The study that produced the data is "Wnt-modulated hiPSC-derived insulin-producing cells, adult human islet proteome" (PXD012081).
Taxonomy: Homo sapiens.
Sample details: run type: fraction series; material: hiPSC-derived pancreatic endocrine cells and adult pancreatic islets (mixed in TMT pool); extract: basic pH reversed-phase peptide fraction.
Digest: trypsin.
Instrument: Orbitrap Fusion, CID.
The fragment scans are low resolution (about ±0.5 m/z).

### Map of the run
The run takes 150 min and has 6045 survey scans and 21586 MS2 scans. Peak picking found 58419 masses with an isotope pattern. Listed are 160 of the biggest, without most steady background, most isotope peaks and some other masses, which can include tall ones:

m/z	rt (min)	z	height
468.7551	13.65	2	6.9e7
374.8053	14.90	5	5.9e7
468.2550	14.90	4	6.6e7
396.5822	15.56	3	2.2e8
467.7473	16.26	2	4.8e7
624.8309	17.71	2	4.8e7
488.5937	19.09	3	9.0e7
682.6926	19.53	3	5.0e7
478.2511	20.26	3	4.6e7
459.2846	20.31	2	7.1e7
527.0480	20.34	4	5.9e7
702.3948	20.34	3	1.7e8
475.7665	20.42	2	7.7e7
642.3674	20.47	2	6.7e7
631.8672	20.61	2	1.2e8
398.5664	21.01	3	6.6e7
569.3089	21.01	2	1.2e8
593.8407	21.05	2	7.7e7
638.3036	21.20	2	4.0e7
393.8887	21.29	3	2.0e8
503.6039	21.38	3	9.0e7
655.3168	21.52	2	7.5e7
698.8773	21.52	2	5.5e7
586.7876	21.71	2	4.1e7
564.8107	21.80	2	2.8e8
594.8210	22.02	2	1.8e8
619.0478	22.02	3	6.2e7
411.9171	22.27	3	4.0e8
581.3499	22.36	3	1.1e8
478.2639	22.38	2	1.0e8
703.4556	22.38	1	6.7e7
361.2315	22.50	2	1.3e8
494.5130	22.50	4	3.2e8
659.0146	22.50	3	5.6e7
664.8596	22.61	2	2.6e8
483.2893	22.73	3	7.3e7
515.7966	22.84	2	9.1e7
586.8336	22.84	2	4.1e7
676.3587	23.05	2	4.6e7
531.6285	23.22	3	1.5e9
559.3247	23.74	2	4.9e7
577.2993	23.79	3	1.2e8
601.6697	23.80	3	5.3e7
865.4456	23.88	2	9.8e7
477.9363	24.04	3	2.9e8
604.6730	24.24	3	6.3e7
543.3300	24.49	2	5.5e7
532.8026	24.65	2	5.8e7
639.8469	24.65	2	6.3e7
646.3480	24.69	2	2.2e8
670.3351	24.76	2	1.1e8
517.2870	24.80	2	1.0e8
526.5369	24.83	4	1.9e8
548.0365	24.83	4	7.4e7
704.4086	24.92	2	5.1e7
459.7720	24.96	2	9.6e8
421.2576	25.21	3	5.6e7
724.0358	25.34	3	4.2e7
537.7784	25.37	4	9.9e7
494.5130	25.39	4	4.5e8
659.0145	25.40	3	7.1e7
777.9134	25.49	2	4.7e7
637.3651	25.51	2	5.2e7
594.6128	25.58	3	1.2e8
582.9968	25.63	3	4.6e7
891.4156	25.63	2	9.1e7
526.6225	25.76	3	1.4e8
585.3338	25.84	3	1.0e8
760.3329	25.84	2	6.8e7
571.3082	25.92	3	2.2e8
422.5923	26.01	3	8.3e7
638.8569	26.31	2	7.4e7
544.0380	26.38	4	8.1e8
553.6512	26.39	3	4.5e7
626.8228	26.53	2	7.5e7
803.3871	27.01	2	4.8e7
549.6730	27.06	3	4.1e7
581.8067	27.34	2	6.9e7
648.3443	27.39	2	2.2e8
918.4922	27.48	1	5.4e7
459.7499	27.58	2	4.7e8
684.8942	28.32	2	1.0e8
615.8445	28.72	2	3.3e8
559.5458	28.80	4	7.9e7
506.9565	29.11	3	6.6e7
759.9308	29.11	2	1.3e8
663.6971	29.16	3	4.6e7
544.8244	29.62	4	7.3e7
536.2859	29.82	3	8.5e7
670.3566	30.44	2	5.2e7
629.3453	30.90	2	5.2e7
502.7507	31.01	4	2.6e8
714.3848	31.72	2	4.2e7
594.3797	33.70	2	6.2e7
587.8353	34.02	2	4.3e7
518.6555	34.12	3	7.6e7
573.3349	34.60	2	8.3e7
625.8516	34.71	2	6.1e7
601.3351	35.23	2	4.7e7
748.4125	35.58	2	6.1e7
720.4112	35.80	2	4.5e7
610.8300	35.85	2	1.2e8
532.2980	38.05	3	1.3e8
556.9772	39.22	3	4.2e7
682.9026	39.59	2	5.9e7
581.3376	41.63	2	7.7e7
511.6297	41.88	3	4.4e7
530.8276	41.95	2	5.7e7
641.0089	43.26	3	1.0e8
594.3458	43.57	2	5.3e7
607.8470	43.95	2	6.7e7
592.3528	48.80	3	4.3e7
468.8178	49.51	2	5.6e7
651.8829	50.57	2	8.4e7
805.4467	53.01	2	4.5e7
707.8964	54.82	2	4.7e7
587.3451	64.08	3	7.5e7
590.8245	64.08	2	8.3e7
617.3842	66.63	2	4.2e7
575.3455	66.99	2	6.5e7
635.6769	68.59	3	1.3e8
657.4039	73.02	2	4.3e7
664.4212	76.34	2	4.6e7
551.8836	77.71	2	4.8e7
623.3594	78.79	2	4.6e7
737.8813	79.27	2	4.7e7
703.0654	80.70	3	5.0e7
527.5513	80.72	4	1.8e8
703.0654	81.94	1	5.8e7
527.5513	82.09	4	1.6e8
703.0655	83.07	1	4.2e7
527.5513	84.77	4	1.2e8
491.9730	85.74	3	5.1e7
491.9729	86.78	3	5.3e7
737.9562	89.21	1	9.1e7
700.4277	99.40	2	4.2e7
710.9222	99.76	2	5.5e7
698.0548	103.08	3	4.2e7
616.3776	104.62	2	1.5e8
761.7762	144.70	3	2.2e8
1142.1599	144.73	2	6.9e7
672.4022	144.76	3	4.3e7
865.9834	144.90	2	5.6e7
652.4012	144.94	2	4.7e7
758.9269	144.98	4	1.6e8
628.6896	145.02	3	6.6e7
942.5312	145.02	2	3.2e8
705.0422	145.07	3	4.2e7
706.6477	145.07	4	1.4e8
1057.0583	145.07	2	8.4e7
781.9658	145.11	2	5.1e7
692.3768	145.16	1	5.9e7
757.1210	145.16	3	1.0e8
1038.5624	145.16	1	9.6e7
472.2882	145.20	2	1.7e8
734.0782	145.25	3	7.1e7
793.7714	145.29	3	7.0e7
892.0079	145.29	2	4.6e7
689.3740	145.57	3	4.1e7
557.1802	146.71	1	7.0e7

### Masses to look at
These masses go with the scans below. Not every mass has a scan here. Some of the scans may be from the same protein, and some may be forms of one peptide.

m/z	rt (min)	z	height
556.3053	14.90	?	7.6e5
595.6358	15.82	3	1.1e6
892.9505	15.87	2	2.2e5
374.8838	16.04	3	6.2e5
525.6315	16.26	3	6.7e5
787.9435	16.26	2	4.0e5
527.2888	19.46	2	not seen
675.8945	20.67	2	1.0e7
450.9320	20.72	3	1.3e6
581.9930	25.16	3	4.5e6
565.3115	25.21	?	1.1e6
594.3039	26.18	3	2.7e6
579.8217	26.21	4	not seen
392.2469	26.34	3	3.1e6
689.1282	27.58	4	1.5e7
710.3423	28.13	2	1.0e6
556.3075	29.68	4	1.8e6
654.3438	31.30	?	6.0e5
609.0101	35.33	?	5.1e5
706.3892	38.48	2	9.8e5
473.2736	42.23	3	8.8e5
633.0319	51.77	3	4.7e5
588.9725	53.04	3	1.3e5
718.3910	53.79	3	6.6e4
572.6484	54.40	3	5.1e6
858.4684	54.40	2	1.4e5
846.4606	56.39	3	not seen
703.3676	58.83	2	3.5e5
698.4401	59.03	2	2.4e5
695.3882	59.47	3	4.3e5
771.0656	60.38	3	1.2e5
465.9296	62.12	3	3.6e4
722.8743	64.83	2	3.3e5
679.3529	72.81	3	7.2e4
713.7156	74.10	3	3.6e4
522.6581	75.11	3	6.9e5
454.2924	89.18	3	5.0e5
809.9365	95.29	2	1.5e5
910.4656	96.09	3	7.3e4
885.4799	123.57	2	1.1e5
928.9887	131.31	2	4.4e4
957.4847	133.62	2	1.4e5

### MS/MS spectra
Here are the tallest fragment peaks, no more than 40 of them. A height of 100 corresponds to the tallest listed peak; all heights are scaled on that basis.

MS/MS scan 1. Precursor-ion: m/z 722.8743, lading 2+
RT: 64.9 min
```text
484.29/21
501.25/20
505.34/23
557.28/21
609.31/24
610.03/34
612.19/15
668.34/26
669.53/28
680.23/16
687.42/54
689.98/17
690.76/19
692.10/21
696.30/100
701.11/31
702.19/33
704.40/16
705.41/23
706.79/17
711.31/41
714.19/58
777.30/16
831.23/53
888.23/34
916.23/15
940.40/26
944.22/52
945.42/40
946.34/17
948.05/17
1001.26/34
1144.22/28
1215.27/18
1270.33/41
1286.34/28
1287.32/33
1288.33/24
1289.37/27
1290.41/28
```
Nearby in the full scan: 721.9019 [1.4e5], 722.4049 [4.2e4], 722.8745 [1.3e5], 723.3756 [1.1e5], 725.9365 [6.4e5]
Ion assignments: y5 = 501.25; b4 = 668.34; y7 = 777.30; b5 = 831.23; y8 = 940.40; b6 = 944.22; b7 = 1001.26; y10 = 1144.22; b10 = 1270.33
Candidates:
- [+229.1629]-AGFYYIGPGDR (99%)

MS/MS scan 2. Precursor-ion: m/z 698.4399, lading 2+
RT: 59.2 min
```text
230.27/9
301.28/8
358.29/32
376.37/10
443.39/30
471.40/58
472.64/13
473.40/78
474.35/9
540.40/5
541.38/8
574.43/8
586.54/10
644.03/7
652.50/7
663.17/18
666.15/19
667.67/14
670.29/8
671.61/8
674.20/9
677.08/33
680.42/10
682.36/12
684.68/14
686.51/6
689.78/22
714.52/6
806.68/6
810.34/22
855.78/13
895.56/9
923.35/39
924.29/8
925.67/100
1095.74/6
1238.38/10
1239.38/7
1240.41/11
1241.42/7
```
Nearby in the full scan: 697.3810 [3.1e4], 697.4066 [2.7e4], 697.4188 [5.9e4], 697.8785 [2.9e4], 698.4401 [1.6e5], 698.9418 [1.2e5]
Ion assignments: b1 = 301.28; b2 = 358.29; y1 = 376.37; a3 = 443.39; b3 = 471.40; y2 = 473.40; y2 isotope = 474.35; a4 = 540.40; y3 = 586.54; b5 = 682.36; prec-H2O(2+) = 689.78; y4 = 714.52; y6 = 925.67; y8 = 1095.74
Candidates:
- [+229.1629]-AGIPNQIPK[+229.1629] (99%)

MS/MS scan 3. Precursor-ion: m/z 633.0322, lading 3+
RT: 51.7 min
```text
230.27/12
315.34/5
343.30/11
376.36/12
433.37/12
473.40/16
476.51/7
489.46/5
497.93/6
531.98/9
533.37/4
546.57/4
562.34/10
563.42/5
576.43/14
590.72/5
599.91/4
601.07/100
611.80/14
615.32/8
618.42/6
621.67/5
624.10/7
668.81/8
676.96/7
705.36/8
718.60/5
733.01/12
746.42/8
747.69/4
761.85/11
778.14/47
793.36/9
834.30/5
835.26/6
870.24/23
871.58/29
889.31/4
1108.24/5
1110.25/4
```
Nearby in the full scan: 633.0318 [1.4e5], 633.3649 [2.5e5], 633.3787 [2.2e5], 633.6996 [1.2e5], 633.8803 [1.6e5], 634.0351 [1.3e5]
Ion assignments: a1 = 315.34; b1 = 343.30; y1 = 376.36; y2 = 433.37; b6(2+) = 476.51; y3 = 562.34; y3 isotope = 563.42; b8(2+) = 576.43; y4-H2O = 615.32; b10(2+) = 668.81; b11(2+) = 733.01; y5 = 746.42; b12(2+) = 761.85; y12(2+) = 778.14
Candidates:
- [+229.1629]-LPPREEAELAEGK[+229.1629] (99%)

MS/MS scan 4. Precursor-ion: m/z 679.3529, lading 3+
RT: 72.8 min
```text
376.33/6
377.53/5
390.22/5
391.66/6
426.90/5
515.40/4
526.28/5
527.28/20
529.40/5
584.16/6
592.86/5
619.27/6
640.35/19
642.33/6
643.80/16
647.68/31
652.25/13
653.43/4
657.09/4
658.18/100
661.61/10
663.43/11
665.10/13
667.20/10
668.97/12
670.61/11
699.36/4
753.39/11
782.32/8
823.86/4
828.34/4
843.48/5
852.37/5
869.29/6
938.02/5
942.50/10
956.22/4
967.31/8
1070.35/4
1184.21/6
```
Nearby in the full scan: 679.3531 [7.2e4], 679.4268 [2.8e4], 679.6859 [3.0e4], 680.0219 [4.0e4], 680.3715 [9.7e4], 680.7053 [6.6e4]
Ion assignments: y3 = 390.22; y7(2+) = 426.90; b7-H2O(2+) = 526.28; y4 = 527.28; b8(2+) = 592.86; b3 = 619.27; y5 = 640.35; b9(2+) = 642.33; y6 = 753.39; b4 = 782.32; b12(2+) = 823.86; b5 = 869.29; b6 = 956.22; y8 = 967.31
Candidates:
- [+229.1629]-M[+15.9949]QNYSSIDVLLHQSR (99%)

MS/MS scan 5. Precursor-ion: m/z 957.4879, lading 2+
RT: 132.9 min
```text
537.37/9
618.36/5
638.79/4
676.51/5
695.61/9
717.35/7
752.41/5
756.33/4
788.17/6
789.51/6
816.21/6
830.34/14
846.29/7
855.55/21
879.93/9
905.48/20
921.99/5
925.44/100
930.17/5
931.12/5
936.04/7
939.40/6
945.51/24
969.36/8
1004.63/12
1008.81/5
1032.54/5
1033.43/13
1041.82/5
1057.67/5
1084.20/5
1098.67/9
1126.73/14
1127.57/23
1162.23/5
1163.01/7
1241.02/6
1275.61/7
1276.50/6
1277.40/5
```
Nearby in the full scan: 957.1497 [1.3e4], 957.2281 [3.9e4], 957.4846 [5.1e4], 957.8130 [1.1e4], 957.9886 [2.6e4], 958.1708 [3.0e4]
Ion assignments: y4 = 537.37; b4 = 618.36; b5 = 717.35; b6 = 830.34; b7 = 945.51; y8 = 969.36
Candidates:
- [+229.1629]-MVSAVLN[+0.9840]GM[+15.9949]LDQSFR (70%)

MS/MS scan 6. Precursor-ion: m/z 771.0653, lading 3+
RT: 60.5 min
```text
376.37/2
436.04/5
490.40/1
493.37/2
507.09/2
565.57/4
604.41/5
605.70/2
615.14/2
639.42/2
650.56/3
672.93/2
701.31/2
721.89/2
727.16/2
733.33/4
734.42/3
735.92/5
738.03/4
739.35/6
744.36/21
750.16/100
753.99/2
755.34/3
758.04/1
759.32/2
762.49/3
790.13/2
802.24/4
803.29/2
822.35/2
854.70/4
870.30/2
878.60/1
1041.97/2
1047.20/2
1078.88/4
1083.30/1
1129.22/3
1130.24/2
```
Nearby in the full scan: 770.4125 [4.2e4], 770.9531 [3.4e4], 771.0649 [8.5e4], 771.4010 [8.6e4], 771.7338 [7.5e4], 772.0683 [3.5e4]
Ion assignments: y3 = 604.41; y9-H2O(2+) = 605.70; y4 = 733.33; y12(2+) = 755.34; b4 = 802.24; b4 isotope = 803.29; y5 = 870.30; y8 = 1129.22; y8 isotope = 1130.24
Candidates:
- [+229.1629]-YVM[+15.9949]YPIAVSGDHENNK[+229.1629] (99%)

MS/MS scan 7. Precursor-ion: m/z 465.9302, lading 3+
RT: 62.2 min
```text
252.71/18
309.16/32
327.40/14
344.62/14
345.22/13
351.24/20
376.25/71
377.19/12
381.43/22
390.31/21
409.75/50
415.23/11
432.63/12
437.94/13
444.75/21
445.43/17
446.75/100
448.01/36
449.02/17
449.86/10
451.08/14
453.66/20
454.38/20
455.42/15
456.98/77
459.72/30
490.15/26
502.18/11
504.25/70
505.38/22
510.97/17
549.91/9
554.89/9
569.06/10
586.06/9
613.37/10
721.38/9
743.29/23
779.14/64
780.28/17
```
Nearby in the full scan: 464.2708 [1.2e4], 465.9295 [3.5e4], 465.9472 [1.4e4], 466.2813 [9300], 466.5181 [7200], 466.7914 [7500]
Ion assignments: y2(2+) = 252.71; y3(2+) = 309.16; y4(2+) = 344.62; y1 = 376.25; y1 isotope = 377.19; b5(2+) = 390.31; b6(2+) = 446.75; y6(2+) = 453.66; b2 = 490.15; y2 = 504.25; y2 isotope = 505.38; b7(2+) = 510.97; b5 = 779.14; b5 isotope = 780.28
Candidates:
- [+229.1629]-MEMSALQK[+229.1629] (99%)

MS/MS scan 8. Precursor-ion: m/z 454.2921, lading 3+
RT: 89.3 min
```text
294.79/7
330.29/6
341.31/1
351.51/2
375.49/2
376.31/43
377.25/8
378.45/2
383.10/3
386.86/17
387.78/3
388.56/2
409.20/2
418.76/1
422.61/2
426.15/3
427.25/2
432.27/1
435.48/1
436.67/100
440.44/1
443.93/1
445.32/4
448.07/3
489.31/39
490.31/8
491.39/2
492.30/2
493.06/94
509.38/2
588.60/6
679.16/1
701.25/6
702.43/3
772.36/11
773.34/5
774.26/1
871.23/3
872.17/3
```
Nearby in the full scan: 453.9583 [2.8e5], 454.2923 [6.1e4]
Ion assignments: y3(2+) = 294.79; y1 = 376.31; y1 isotope = 377.25; b5(2+) = 386.86; b6(2+) or y6(2+) = 436.67; y2 = 489.31; b7(2+) = 493.06
Candidates:
- [+229.1629]-EMILGVLK[+229.1629] (50%)
- [+229.1629]-LSDGVAVLK[+229.1629] selected as M+1 (25%)

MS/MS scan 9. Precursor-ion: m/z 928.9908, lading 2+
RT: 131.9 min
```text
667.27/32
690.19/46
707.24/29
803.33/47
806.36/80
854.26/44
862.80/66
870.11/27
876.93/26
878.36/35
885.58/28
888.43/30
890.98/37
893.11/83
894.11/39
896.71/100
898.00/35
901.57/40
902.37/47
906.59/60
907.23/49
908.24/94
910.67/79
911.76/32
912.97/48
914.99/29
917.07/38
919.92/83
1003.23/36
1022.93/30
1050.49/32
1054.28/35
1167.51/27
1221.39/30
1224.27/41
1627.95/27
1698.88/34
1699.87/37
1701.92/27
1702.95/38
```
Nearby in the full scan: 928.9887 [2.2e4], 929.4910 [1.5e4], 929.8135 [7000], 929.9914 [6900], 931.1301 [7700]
Ion assignments: b6 = 690.19; y7 = 707.24; b7 = 803.33; y8 = 854.26; prec-H2O(2+) = 919.92; b9 = 1003.23; y10 = 1054.28; y11 = 1167.51; b11 = 1221.39; y12 = 1224.27
Candidates:
- [+229.1629]-SGGTTGIEAFAFGSGLR (90%)

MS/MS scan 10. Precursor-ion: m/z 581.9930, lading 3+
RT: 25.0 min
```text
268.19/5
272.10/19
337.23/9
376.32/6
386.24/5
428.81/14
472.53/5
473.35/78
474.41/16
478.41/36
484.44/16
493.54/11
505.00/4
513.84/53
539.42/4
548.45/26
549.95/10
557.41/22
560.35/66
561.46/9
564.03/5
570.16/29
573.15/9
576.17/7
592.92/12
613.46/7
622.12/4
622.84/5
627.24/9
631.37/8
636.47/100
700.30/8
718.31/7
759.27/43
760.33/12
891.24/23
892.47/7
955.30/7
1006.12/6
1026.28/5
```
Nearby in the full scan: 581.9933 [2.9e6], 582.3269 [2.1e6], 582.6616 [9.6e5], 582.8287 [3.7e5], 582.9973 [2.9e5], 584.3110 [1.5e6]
Ion assignments: y1 = 376.32; b7(2+) = 428.81; y2 = 473.35; y2 isotope = 474.41; b8(2+) = 478.41; y8-H2O(2+) = 484.44; y8(2+) = 493.54; b9-H2O(2+) = 505.00; b9(2+) = 513.84; b10-H2O(2+) = 548.45; b10(2+) = 557.41; y3 = 560.35; y3 isotope = 561.46; prec-H2O(3+) = 576.17; b11(2+) = 592.92; y4-H2O = 613.46; b12-H2O(2+) or y12-H2O(2+) = 627.24; y4 = 631.37; y12(2+) or b12(2+) = 636.47; y5 = 718.31; b6 = 759.27; b6 isotope = 760.33
Candidates:
- [+229.1629]-QDGGTAPVASASPK[+229.1629] (99%)

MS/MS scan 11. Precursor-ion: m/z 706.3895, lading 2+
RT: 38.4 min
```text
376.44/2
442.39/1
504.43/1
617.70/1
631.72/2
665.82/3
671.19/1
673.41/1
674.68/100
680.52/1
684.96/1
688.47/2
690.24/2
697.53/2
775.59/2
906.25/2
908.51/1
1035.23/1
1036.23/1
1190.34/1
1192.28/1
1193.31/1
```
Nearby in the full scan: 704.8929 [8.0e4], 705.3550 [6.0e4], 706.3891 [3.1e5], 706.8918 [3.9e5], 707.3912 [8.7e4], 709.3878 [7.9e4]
Ion assignments: y1 = 376.44; y2 = 504.43; y4 = 688.47; prec-H2O(2+) = 697.53; b6 = 908.51
Candidates:
- [+229.1629]-M[+15.9949]EMSALQK[+229.1629] (85%)

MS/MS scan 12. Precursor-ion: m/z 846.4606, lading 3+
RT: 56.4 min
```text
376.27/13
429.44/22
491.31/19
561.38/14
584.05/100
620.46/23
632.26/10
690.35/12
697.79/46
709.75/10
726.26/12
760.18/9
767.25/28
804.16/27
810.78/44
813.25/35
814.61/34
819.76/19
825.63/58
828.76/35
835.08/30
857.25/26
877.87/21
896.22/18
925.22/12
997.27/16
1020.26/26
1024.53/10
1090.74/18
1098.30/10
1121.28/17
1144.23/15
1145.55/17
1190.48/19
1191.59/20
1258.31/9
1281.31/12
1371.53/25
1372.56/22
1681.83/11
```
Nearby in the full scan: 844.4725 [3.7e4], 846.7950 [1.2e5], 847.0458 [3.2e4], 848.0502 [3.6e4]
Ion assignments: b4(2+) = 429.44; b7(2+) = 584.05; b9(2+) = 697.79; b11(2+) = 810.78; b4 = 857.25; b13(2+) = 925.22; b15-H2O(2+) = 1024.53; y18(2+) = 1090.74; y10 = 1144.23; y11 = 1258.31; y12 = 1371.53; y12 isotope = 1372.56
Candidates:
- [+229.1629]-QAAK[+229.1629]PPDLNPETEESIPSR (90%)

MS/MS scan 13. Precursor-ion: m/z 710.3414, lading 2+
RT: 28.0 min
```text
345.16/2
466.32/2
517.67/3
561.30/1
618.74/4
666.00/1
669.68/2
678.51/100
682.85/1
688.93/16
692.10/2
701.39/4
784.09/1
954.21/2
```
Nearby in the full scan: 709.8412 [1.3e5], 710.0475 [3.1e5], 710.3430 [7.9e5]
Ion assignments: prec-H2O(2+) = 701.39
Candidates:
- [+229.1629]-DGLM[+15.9949]YEQYR (90%)

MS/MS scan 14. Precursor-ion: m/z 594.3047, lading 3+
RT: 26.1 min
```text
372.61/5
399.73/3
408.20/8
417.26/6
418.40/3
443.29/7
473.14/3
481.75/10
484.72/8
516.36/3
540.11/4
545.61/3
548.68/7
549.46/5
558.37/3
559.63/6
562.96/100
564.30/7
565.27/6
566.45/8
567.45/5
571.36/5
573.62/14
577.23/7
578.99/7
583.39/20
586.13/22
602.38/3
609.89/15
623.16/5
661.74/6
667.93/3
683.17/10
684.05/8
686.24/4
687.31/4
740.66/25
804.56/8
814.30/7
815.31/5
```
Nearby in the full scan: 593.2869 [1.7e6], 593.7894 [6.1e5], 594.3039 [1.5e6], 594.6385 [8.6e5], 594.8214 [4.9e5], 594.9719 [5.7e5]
Ion assignments: b7(2+) = 481.75; b3 = 558.37; y4 = 564.30; b10(2+) = 683.17
Candidates:
- [+229.1629]-SQLQGAM[+15.9949]QQFNQR (90%)

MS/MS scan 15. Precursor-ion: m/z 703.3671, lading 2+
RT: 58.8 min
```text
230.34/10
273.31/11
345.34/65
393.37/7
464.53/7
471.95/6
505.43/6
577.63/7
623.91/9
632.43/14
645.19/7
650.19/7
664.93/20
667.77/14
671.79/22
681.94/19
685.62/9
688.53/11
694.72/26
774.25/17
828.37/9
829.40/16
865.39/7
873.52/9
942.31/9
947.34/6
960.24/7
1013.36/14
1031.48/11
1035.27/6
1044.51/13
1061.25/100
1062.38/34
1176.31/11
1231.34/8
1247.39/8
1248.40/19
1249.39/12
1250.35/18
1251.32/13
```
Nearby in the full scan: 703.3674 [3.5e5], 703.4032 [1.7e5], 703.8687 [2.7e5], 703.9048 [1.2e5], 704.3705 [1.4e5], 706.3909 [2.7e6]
Ion assignments: b1 = 345.34; y6 = 632.43; b3 = 645.19; b4 = 774.25; b5 = 873.52; b6-H2O = 942.31; y8 = 947.34; b6 = 960.24; b7-H2O = 1013.36; b7 = 1031.48; y9-NH3 = 1044.51; y9 = 1061.25; y9 isotope = 1062.38
Candidates:
- [+229.1629]-N[+0.9840]NWEVSALSR (95%)

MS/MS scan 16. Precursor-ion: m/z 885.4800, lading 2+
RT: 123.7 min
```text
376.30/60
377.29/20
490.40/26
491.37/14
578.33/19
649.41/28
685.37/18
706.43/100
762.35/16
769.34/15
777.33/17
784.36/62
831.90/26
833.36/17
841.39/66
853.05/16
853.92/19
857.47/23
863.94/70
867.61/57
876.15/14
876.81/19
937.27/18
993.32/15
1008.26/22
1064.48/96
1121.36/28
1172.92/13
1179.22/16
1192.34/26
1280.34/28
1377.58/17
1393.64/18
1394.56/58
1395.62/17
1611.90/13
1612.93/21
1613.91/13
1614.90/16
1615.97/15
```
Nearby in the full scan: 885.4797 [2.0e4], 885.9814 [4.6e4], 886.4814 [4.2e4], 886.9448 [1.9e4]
Ion assignments: y1 = 376.30; b2 = 490.40; y3 = 578.33; y4 = 649.41; b4 = 706.43; y5 = 762.35; b5 = 777.33; y6 = 833.36; prec-H2O(2+) = 876.15; b6 = 937.27; y7 = 993.32; b7 = 1008.26; y8 = 1064.48; b8 = 1121.36; b9 = 1192.34; y10 = 1280.34; y11 = 1393.64; b11 = 1394.56; b11 isotope = 1395.62
Candidates:
- [+229.1629]-FLTDAC[+57.0215]ALASDK[+229.1629] (99%)

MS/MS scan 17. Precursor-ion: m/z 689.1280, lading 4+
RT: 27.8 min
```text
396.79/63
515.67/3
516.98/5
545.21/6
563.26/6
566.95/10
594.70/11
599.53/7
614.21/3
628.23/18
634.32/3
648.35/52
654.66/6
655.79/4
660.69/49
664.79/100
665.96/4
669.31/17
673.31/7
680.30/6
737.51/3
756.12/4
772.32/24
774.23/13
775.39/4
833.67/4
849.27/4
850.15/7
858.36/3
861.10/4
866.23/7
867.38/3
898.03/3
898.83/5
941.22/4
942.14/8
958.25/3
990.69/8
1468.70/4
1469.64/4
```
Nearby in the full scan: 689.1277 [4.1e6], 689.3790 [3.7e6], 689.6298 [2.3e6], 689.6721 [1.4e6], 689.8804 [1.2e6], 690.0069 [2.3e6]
Ion assignments: b3 = 545.21; y8(3+) or y9-H3PO4(3+) = 566.95; y4(2+) = 594.70; y9(3+) = 599.53; y11(3+) = 660.69; prec-H3PO4(4+) = 664.79; b5 = 673.31; b6 = 774.23; b6 isotope = 775.39; y10(2+) = 942.14; b8 = 958.25; y11(2+) = 990.69; b13-H3PO4 = 1468.70; b13-H3PO4 isotope = 1469.64
Candidates:
- [+229.1629]-AEDGATPSPSNET[+79.9663]PK[+229.1629]K[+229.1629]K[+229.1629] (75%)
- [+229.1629]-AEDGATPSPS[+79.9663]NETPK[+229.1629]K[+229.1629]K[+229.1629] (10%)
- [+229.1629]-AEDGATPS[+79.9663]PSNETPK[+229.1629]K[+229.1629]K[+229.1629] (5%)

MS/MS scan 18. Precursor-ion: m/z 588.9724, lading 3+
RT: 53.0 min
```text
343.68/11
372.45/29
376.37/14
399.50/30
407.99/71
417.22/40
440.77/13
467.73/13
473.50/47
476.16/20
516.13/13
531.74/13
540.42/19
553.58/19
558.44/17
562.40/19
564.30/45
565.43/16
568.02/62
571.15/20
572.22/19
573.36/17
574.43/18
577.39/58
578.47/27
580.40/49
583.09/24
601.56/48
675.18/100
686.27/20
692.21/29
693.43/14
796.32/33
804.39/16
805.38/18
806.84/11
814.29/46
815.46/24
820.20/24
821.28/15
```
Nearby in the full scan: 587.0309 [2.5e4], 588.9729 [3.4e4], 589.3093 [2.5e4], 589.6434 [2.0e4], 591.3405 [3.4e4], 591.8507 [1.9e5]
Ion assignments: b6(2+) = 407.99; y3 or a2 = 417.22; b7(2+) = 473.50; y7(2+) = 476.16; y9(2+) = 540.42; y4 = 564.30; y4 isotope = 565.43; prec-H2O(3+) = 583.09; b9(2+) = 601.56; b10(2+) or y5-NH3 = 675.18; b4 = 686.27; y5 = 692.21; b12(2+) or b6-H2O = 796.32; b6 = 814.29; b6 isotope = 815.46; y6 = 820.20; y6 isotope = 821.28
Candidates:
- [+229.1629]-SQLQGAMQQFNQR (99%)

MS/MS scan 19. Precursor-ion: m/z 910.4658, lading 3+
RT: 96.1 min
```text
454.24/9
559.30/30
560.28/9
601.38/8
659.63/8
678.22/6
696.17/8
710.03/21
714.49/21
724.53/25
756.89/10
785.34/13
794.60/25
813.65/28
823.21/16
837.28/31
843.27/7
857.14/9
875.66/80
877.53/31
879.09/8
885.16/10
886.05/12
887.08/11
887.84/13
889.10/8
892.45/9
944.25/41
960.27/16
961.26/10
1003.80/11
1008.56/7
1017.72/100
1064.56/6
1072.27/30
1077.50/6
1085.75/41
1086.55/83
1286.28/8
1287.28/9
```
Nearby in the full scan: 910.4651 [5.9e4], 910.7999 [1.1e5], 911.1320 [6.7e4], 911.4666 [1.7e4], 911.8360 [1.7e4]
Ion assignments: b3-H2O = 454.24; y6 = 559.30; y6 isotope = 560.28; b9(2+) = 659.63; y7-H2O = 678.22; y7 = 696.17; b10(2+) = 710.03; b16(3+) = 724.53; b17(3+) = 756.89; b18(3+) = 794.60; b19(3+) = 813.65; b12(2+) = 823.21; b20(3+) = 837.28; y8 = 843.27; b21(3+) = 875.66; b13(2+) = 887.84; b14(2+) = 944.25; b8 = 960.27; b8 isotope = 961.26; b15-H2O(2+) = 1008.56; b15(2+) = 1017.72; b16(2+) = 1086.55
Candidates:
- [+229.1629]-QGGASQSDK[+229.1629]TPEELFHPLGADS (90%)

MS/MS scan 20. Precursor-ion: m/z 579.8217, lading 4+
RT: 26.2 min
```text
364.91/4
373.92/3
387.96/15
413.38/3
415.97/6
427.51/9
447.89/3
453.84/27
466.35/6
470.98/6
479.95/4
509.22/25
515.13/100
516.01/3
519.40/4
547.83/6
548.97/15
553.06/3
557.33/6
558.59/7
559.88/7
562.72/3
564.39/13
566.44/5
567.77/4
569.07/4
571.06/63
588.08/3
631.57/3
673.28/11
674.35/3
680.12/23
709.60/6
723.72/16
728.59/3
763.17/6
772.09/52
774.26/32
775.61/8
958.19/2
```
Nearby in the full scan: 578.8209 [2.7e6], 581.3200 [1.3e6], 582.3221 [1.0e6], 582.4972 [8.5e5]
Ion assignments: b6(2+) = 387.96; y8(3+) = 453.84; b8(2+) = 479.95; y10-H2O(3+) = 509.22; y10(3+) = 515.13; y11(3+) = 548.97; b5 = 673.28; b5 isotope = 674.35; y8(2+) = 680.12; y9(2+) = 723.72; y10(2+) = 772.09; b6 = 774.26
Candidates:
- [+229.1629]-AEDGATPSPSNETPK[+229.1629]K[+229.1629] (99%)

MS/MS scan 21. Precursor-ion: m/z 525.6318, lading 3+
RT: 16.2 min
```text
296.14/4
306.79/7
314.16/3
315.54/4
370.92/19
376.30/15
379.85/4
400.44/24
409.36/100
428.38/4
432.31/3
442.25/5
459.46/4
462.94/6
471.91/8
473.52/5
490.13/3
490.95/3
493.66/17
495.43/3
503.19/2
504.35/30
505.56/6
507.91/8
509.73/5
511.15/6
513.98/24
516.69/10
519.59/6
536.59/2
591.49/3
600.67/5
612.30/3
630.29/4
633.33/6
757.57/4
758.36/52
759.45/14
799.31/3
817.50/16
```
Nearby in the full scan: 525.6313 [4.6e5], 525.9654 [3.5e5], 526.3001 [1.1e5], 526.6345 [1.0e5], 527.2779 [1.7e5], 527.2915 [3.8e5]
Ion assignments: b5-H2O(2+) = 370.92; y1 = 376.30; b5(2+) = 379.85; y5-H2O(2+) = 400.44; y5(2+) = 409.36; b6(2+) = 428.38; b2 = 432.31; b7(2+) = 471.91; y2 = 504.35; b4 = 630.29; y3 = 633.33; b5 = 758.36; b5 isotope = 759.45; y5 = 817.50
Candidates:
- [+229.1629]-TTPTQPSEQK[+229.1629] (99%)

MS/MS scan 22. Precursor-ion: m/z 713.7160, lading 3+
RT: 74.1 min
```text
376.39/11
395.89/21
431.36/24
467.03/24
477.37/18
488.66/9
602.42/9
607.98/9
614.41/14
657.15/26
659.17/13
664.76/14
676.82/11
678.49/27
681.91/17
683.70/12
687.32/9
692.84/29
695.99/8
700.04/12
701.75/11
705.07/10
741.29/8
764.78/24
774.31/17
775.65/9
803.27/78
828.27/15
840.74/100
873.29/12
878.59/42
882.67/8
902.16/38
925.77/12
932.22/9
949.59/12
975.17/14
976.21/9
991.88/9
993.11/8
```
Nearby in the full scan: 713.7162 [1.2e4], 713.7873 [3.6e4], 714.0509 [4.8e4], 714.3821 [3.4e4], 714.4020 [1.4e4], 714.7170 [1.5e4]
Ion assignments: y1 = 376.39; y2 = 477.37; b4 = 602.42; y3 = 614.41; y4 = 774.31; b6 = 828.27; y5 = 873.29; b13(2+) = 882.67
Candidates:
- [+229.1629]-LASTPEFYQVC[+57.0215]HTK[+229.1629] (99%)

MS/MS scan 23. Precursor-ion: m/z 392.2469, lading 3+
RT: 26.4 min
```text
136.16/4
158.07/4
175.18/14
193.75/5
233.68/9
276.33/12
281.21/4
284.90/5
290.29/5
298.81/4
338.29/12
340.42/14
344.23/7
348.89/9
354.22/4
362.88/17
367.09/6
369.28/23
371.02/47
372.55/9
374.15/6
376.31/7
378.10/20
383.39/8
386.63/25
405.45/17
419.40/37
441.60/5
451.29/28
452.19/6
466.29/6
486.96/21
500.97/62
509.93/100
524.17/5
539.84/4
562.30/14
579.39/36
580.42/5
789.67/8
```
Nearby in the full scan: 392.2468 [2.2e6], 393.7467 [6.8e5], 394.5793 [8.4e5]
Ion assignments: immonium Y = 136.16; y1-NH3 = 158.07; y1 = 175.18; b1(2+) = 193.75; y4(2+) = 290.29; b3(2+) = 298.81; y2 = 338.29; b4(2+) = 362.88; prec-H2O(3+) = 386.63; b5(2+) = 419.40; y3 = 451.29; y3 isotope = 452.19; b2-NH3 = 466.29; b6(2+) = 500.97; y4 = 579.39; y4 isotope = 580.42; y6 = 789.67
Candidates:
- [+229.1629]-RPLQLYR (99%)

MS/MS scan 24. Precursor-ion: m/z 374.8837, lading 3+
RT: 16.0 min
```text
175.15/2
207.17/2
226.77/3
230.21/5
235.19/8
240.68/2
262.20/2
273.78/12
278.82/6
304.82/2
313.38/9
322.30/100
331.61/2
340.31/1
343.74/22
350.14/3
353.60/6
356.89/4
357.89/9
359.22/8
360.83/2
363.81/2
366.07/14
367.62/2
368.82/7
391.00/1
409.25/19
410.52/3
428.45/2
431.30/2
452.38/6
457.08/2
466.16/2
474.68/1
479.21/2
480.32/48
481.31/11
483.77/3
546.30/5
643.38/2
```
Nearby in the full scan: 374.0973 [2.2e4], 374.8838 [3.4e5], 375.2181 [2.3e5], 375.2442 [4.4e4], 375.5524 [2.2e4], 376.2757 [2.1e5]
Ion assignments: y2 = 262.20; y4(2+) = 273.78; y5-H2O(2+) = 313.38; y5(2+) = 322.30; b4(2+) = 357.89; y3 = 409.25; a2 = 452.38; b2 = 480.32; b2 isotope = 481.31; y4 = 546.30; y5 = 643.38
Candidates:
- [+229.1629]-LHPHFSR (99%)

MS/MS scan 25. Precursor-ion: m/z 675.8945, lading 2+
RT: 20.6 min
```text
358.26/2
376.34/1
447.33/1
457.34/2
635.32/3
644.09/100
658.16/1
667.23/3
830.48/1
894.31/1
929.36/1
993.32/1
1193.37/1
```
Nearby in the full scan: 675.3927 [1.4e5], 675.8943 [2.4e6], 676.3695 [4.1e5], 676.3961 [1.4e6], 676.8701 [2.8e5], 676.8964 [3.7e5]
Ion assignments: y1 = 376.34; y2 = 447.33; b2 = 457.34
Candidates:
- [+229.1629]-QVSNM[+15.9949]VAK[+229.1629] (90%)

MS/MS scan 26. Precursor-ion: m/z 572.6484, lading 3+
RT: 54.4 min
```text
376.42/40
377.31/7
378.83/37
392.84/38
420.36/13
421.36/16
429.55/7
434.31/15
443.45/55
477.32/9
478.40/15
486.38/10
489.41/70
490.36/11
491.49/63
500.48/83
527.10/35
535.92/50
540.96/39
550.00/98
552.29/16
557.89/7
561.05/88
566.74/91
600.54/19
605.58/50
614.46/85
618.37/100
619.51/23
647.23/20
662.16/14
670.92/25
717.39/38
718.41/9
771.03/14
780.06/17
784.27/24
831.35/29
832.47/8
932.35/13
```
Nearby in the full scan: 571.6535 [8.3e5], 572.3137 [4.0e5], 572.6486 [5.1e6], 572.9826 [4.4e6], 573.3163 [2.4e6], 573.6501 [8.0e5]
Ion assignments: b4(2+) = 392.84; b5-H2O(2+) or y9(3+) = 434.31; b5(2+) = 443.45; y2 = 489.41; y2 isotope = 490.36; b6(2+) = 500.48; b7(2+) = 550.00; prec-H2O(3+) = 566.74; b8(2+) = 614.46; y3 = 618.37; y3 isotope = 619.51; b3 = 647.23; b9(2+) = 670.92; y4 = 717.39; y4 isotope = 718.41; b4 = 784.27; y5 = 831.35; y5 isotope = 832.47; y6 = 932.35
Candidates:
- [+229.1629]-WC[+57.0215]AHTNVELK[+229.1629] (99%)

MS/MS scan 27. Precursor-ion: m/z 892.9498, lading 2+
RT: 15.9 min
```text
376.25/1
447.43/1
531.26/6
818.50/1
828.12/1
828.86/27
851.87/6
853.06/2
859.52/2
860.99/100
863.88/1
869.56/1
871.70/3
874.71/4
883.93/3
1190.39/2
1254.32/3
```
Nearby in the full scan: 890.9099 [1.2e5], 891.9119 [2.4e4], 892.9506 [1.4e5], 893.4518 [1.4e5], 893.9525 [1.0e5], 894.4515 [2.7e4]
Ion assignments: y1 = 376.25; b3 = 531.26; y6 = 859.52; prec-H2O(2+) = 883.93
Candidates:
- [+229.1629]-EGDTM[+15.9949]M[+15.9949]GQQVAK[+229.1629] (90%)

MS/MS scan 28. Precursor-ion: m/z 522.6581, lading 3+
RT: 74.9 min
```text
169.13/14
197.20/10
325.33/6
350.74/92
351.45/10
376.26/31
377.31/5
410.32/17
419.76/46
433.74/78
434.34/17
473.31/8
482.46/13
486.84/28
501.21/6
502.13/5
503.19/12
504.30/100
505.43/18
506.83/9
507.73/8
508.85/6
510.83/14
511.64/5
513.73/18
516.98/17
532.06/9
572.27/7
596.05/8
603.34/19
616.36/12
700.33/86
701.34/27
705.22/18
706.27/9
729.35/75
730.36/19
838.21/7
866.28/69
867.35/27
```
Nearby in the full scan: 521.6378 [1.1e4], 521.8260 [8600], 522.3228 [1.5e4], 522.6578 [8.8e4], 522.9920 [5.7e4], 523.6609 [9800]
Ion assignments: y4(2+) = 350.74; y1 = 376.26; y1 isotope = 377.31; b5(2+) = 433.74; b6-H2O(2+) = 473.31; b6(2+) = 482.46; b2 = 503.19; y2 = 504.30; y2 isotope = 505.43; prec-H2O(3+) = 516.98; b7(2+) or y7(2+) = 532.06; b8(2+) = 596.05; y3 = 603.34; b3 = 616.36; y4 = 700.33; y4 isotope = 701.34; b4 = 729.35; b4 isotope = 730.36
Candidates:
- [+229.1629]-IC[+57.0215]LLHPVQK[+229.1629] (99%)

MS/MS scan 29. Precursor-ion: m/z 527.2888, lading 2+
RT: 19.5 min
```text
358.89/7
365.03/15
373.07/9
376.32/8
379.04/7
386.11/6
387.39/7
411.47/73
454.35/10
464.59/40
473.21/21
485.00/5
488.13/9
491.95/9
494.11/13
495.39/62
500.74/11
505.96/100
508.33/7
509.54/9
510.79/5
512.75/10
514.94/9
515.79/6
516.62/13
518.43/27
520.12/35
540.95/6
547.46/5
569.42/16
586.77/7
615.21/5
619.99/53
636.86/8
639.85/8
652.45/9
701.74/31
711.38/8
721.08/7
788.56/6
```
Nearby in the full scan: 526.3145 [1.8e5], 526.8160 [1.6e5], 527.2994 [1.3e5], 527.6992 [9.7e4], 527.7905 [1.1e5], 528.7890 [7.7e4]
Ion assignments: none made
Candidates: no peptide assigned

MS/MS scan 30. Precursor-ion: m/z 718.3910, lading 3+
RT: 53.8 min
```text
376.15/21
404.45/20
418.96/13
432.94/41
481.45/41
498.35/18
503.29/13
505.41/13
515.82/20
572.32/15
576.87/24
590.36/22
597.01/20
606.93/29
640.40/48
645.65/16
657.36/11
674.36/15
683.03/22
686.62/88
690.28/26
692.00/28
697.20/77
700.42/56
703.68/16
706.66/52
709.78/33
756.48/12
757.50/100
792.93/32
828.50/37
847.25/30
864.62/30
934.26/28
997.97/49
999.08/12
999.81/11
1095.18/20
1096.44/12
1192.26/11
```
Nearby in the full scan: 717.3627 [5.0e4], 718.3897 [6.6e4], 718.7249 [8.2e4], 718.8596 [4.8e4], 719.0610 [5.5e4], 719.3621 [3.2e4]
Ion assignments: b2(2+) = 376.15; b3(2+) = 404.45; b4(2+) = 432.94; b5(2+) = 481.45; y4 = 498.35; y11(2+) = 597.01; b8(2+) = 606.93; y6 = 640.40; y12(2+) = 645.65; b10(2+) = 757.50; b11(2+) = 792.93; b12(2+) = 828.50; b4 = 864.62; y11 = 1192.26
Candidates:
- [+229.1629]-K[+229.1629]YGGPPPGWDAAPPER (99%)

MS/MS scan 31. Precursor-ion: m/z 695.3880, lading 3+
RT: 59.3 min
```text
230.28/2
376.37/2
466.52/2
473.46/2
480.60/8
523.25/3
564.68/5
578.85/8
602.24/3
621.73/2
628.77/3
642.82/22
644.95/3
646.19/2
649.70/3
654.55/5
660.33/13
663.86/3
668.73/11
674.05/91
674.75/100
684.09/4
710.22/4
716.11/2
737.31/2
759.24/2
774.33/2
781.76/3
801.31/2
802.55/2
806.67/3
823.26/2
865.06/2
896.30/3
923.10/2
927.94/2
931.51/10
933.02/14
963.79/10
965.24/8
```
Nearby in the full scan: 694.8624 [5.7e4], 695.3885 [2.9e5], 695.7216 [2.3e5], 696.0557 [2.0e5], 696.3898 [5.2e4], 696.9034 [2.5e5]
Ion assignments: y1 = 376.37; b2 = 473.46; b4(2+) = 480.60; y2 = 523.25; b3 = 602.24; b7(2+) = 642.82; y3 = 654.55; b8(2+) = 716.11; b9(2+) = 781.76; y9(2+) = 806.67; a4 = 931.51
Candidates:
- [+229.1629]-NEEK[+229.1629]PVQM[+15.9949]MFK[+229.1629] (90%)

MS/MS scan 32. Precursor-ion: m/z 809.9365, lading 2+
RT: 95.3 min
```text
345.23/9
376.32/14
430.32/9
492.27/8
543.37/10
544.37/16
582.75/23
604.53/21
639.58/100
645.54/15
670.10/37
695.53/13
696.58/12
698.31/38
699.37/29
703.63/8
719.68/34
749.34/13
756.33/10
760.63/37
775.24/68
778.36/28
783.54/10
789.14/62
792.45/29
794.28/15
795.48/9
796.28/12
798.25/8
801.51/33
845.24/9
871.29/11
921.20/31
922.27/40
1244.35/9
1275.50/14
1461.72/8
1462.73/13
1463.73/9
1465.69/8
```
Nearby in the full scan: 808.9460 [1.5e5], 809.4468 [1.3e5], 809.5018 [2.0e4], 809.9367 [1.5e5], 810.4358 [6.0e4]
Ion assignments: b1 = 345.23; y1 = 376.32; b2 = 492.27; y3 = 604.53; b3 = 639.58; b4-NH3 = 778.36
Candidates:
- [+229.1629]-DFM[+15.9949]RGYVEK[+229.1629] (60%)

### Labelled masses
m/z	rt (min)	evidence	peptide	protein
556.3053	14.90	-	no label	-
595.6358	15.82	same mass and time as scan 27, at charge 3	[+229.1629]-EGDTM[+15.9949]M[+15.9949]GQQVAK[+229.1629]	PTGR1
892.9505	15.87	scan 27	[+229.1629]-EGDTM[+15.9949]M[+15.9949]GQQVAK[+229.1629]	PTGR1
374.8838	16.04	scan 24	[+229.1629]-LHPHFSR	HK1 (or a close relative)
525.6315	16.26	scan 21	[+229.1629]-TTPTQPSEQK[+229.1629]	SCAF4
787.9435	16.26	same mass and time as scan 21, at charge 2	[+229.1629]-TTPTQPSEQK[+229.1629]	SCAF4
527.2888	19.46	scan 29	no label	-
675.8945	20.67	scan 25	[+229.1629]-QVSNM[+15.9949]VAK[+229.1629]	PRKDC
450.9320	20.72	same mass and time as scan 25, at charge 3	[+229.1629]-QVSNM[+15.9949]VAK[+229.1629]	PRKDC
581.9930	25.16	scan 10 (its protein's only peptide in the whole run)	[+229.1629]-QDGGTAPVASASPK[+229.1629]	RBM15 (rests on one peptide)
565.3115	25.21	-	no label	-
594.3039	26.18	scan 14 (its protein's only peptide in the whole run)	[+229.1629]-SQLQGAM[+15.9949]QQFNQR	ITCH (rests on one peptide)
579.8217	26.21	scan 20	[+229.1629]-AEDGATPSPSNETPK[+229.1629]K[+229.1629]	MARCKS
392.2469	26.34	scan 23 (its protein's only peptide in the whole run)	[+229.1629]-RPLQLYR	LYRM9 (rests on one peptide)
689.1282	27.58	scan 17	[+229.1629]-AEDGATPSPSNET[+79.9663]PK[+229.1629]K[+229.1629]K[+229.1629] (site uncertain)	MARCKS
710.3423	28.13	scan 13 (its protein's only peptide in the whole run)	[+229.1629]-DGLM[+15.9949]YEQYR	EXOC3 (rests on one peptide)
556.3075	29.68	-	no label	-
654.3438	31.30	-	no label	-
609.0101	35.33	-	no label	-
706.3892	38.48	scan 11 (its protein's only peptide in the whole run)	[+229.1629]-M[+15.9949]EMSALQK[+229.1629]	CHD1 (rests on one peptide)
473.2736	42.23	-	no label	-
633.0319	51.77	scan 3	[+229.1629]-LPPREEAELAEGK[+229.1629]	SETD1A
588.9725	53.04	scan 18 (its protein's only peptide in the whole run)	[+229.1629]-SQLQGAMQQFNQR	ITCH (rests on one peptide)
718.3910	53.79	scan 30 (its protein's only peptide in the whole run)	[+229.1629]-K[+229.1629]YGGPPPGWDAAPPER	A1CF (rests on one peptide)
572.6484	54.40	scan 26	[+229.1629]-WC[+57.0215]AHTNVELK[+229.1629]	PRKDC
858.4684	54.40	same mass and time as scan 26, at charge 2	[+229.1629]-WC[+57.0215]AHTNVELK[+229.1629]	PRKDC
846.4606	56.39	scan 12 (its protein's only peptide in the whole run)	[+229.1629]-QAAK[+229.1629]PPDLNPETEESIPSR	KMT2A (rests on one peptide)
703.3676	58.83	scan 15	[+229.1629]-N[+0.9840]NWEVSALSR	PRKDC
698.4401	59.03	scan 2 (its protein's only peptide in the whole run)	[+229.1629]-AGIPNQIPK[+229.1629]	FREM1 (rests on one peptide)
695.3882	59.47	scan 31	[+229.1629]-NEEK[+229.1629]PVQM[+15.9949]MFK[+229.1629]	SERPINB6
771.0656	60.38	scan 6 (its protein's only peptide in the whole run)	[+229.1629]-YVM[+15.9949]YPIAVSGDHENNK[+229.1629]	ADAM17 (rests on one peptide)
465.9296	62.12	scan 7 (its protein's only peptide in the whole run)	[+229.1629]-MEMSALQK[+229.1629]	CHD1 (rests on one peptide)
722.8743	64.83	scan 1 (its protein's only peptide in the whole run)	[+229.1629]-AGFYYIGPGDR	BIRC2 (or a close relative) (rests on one peptide)
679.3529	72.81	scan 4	[+229.1629]-M[+15.9949]QNYSSIDVLLHQSR	PRKDC
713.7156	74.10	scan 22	[+229.1629]-LASTPEFYQVC[+57.0215]HTK[+229.1629]	ACTR3
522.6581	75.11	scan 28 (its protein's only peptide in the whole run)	[+229.1629]-IC[+57.0215]LLHPVQK[+229.1629]	EDNRB (rests on one peptide)
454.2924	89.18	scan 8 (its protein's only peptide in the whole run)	[+229.1629]-EMILGVLK[+229.1629] (uncertain)	SYTL5, if the peptide is right (rests on one peptide)
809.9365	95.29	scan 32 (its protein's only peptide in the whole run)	[+229.1629]-DFM[+15.9949]RGYVEK[+229.1629] (uncertain)	KIAA0513, if the peptide is right (rests on one peptide)
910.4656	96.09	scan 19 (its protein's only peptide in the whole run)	[+229.1629]-QGGASQSDK[+229.1629]TPEELFHPLGADS	SLC2A1 (rests on one peptide)
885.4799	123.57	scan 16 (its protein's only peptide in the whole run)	[+229.1629]-FLTDAC[+57.0215]ALASDK[+229.1629]	TLNRD1 (rests on one peptide)
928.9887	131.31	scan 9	[+229.1629]-SGGTTGIEAFAFGSGLR	SETD1A
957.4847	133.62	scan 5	[+229.1629]-MVSAVLN[+0.9840]GM[+15.9949]LDQSFR (uncertain)	PRKDC, if the peptide is right

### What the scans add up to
- Scans 3 and 9: 2 peptides of Histone-lysine N-methyltransferase SETD1A (SETD1A, O15047). These scans cover residues 771-783 and 869-885 of its 1707 residues.
- Scans 4, 15, 25 and 26: 4 peptides of DNA-dependent protein kinase catalytic subunit (PRKDC, P78527). These scans cover residues 300-309, 322-329, 811-820 and 3111-3125 of its 4128 residues. Scan 5 may belong here too.
- Scans 17 and 20: 2 peptides of Myristoylated alanine-rich C-kinase substrate (MARCKS, P29966). These scans cover residues 138-154 of its 332 residues.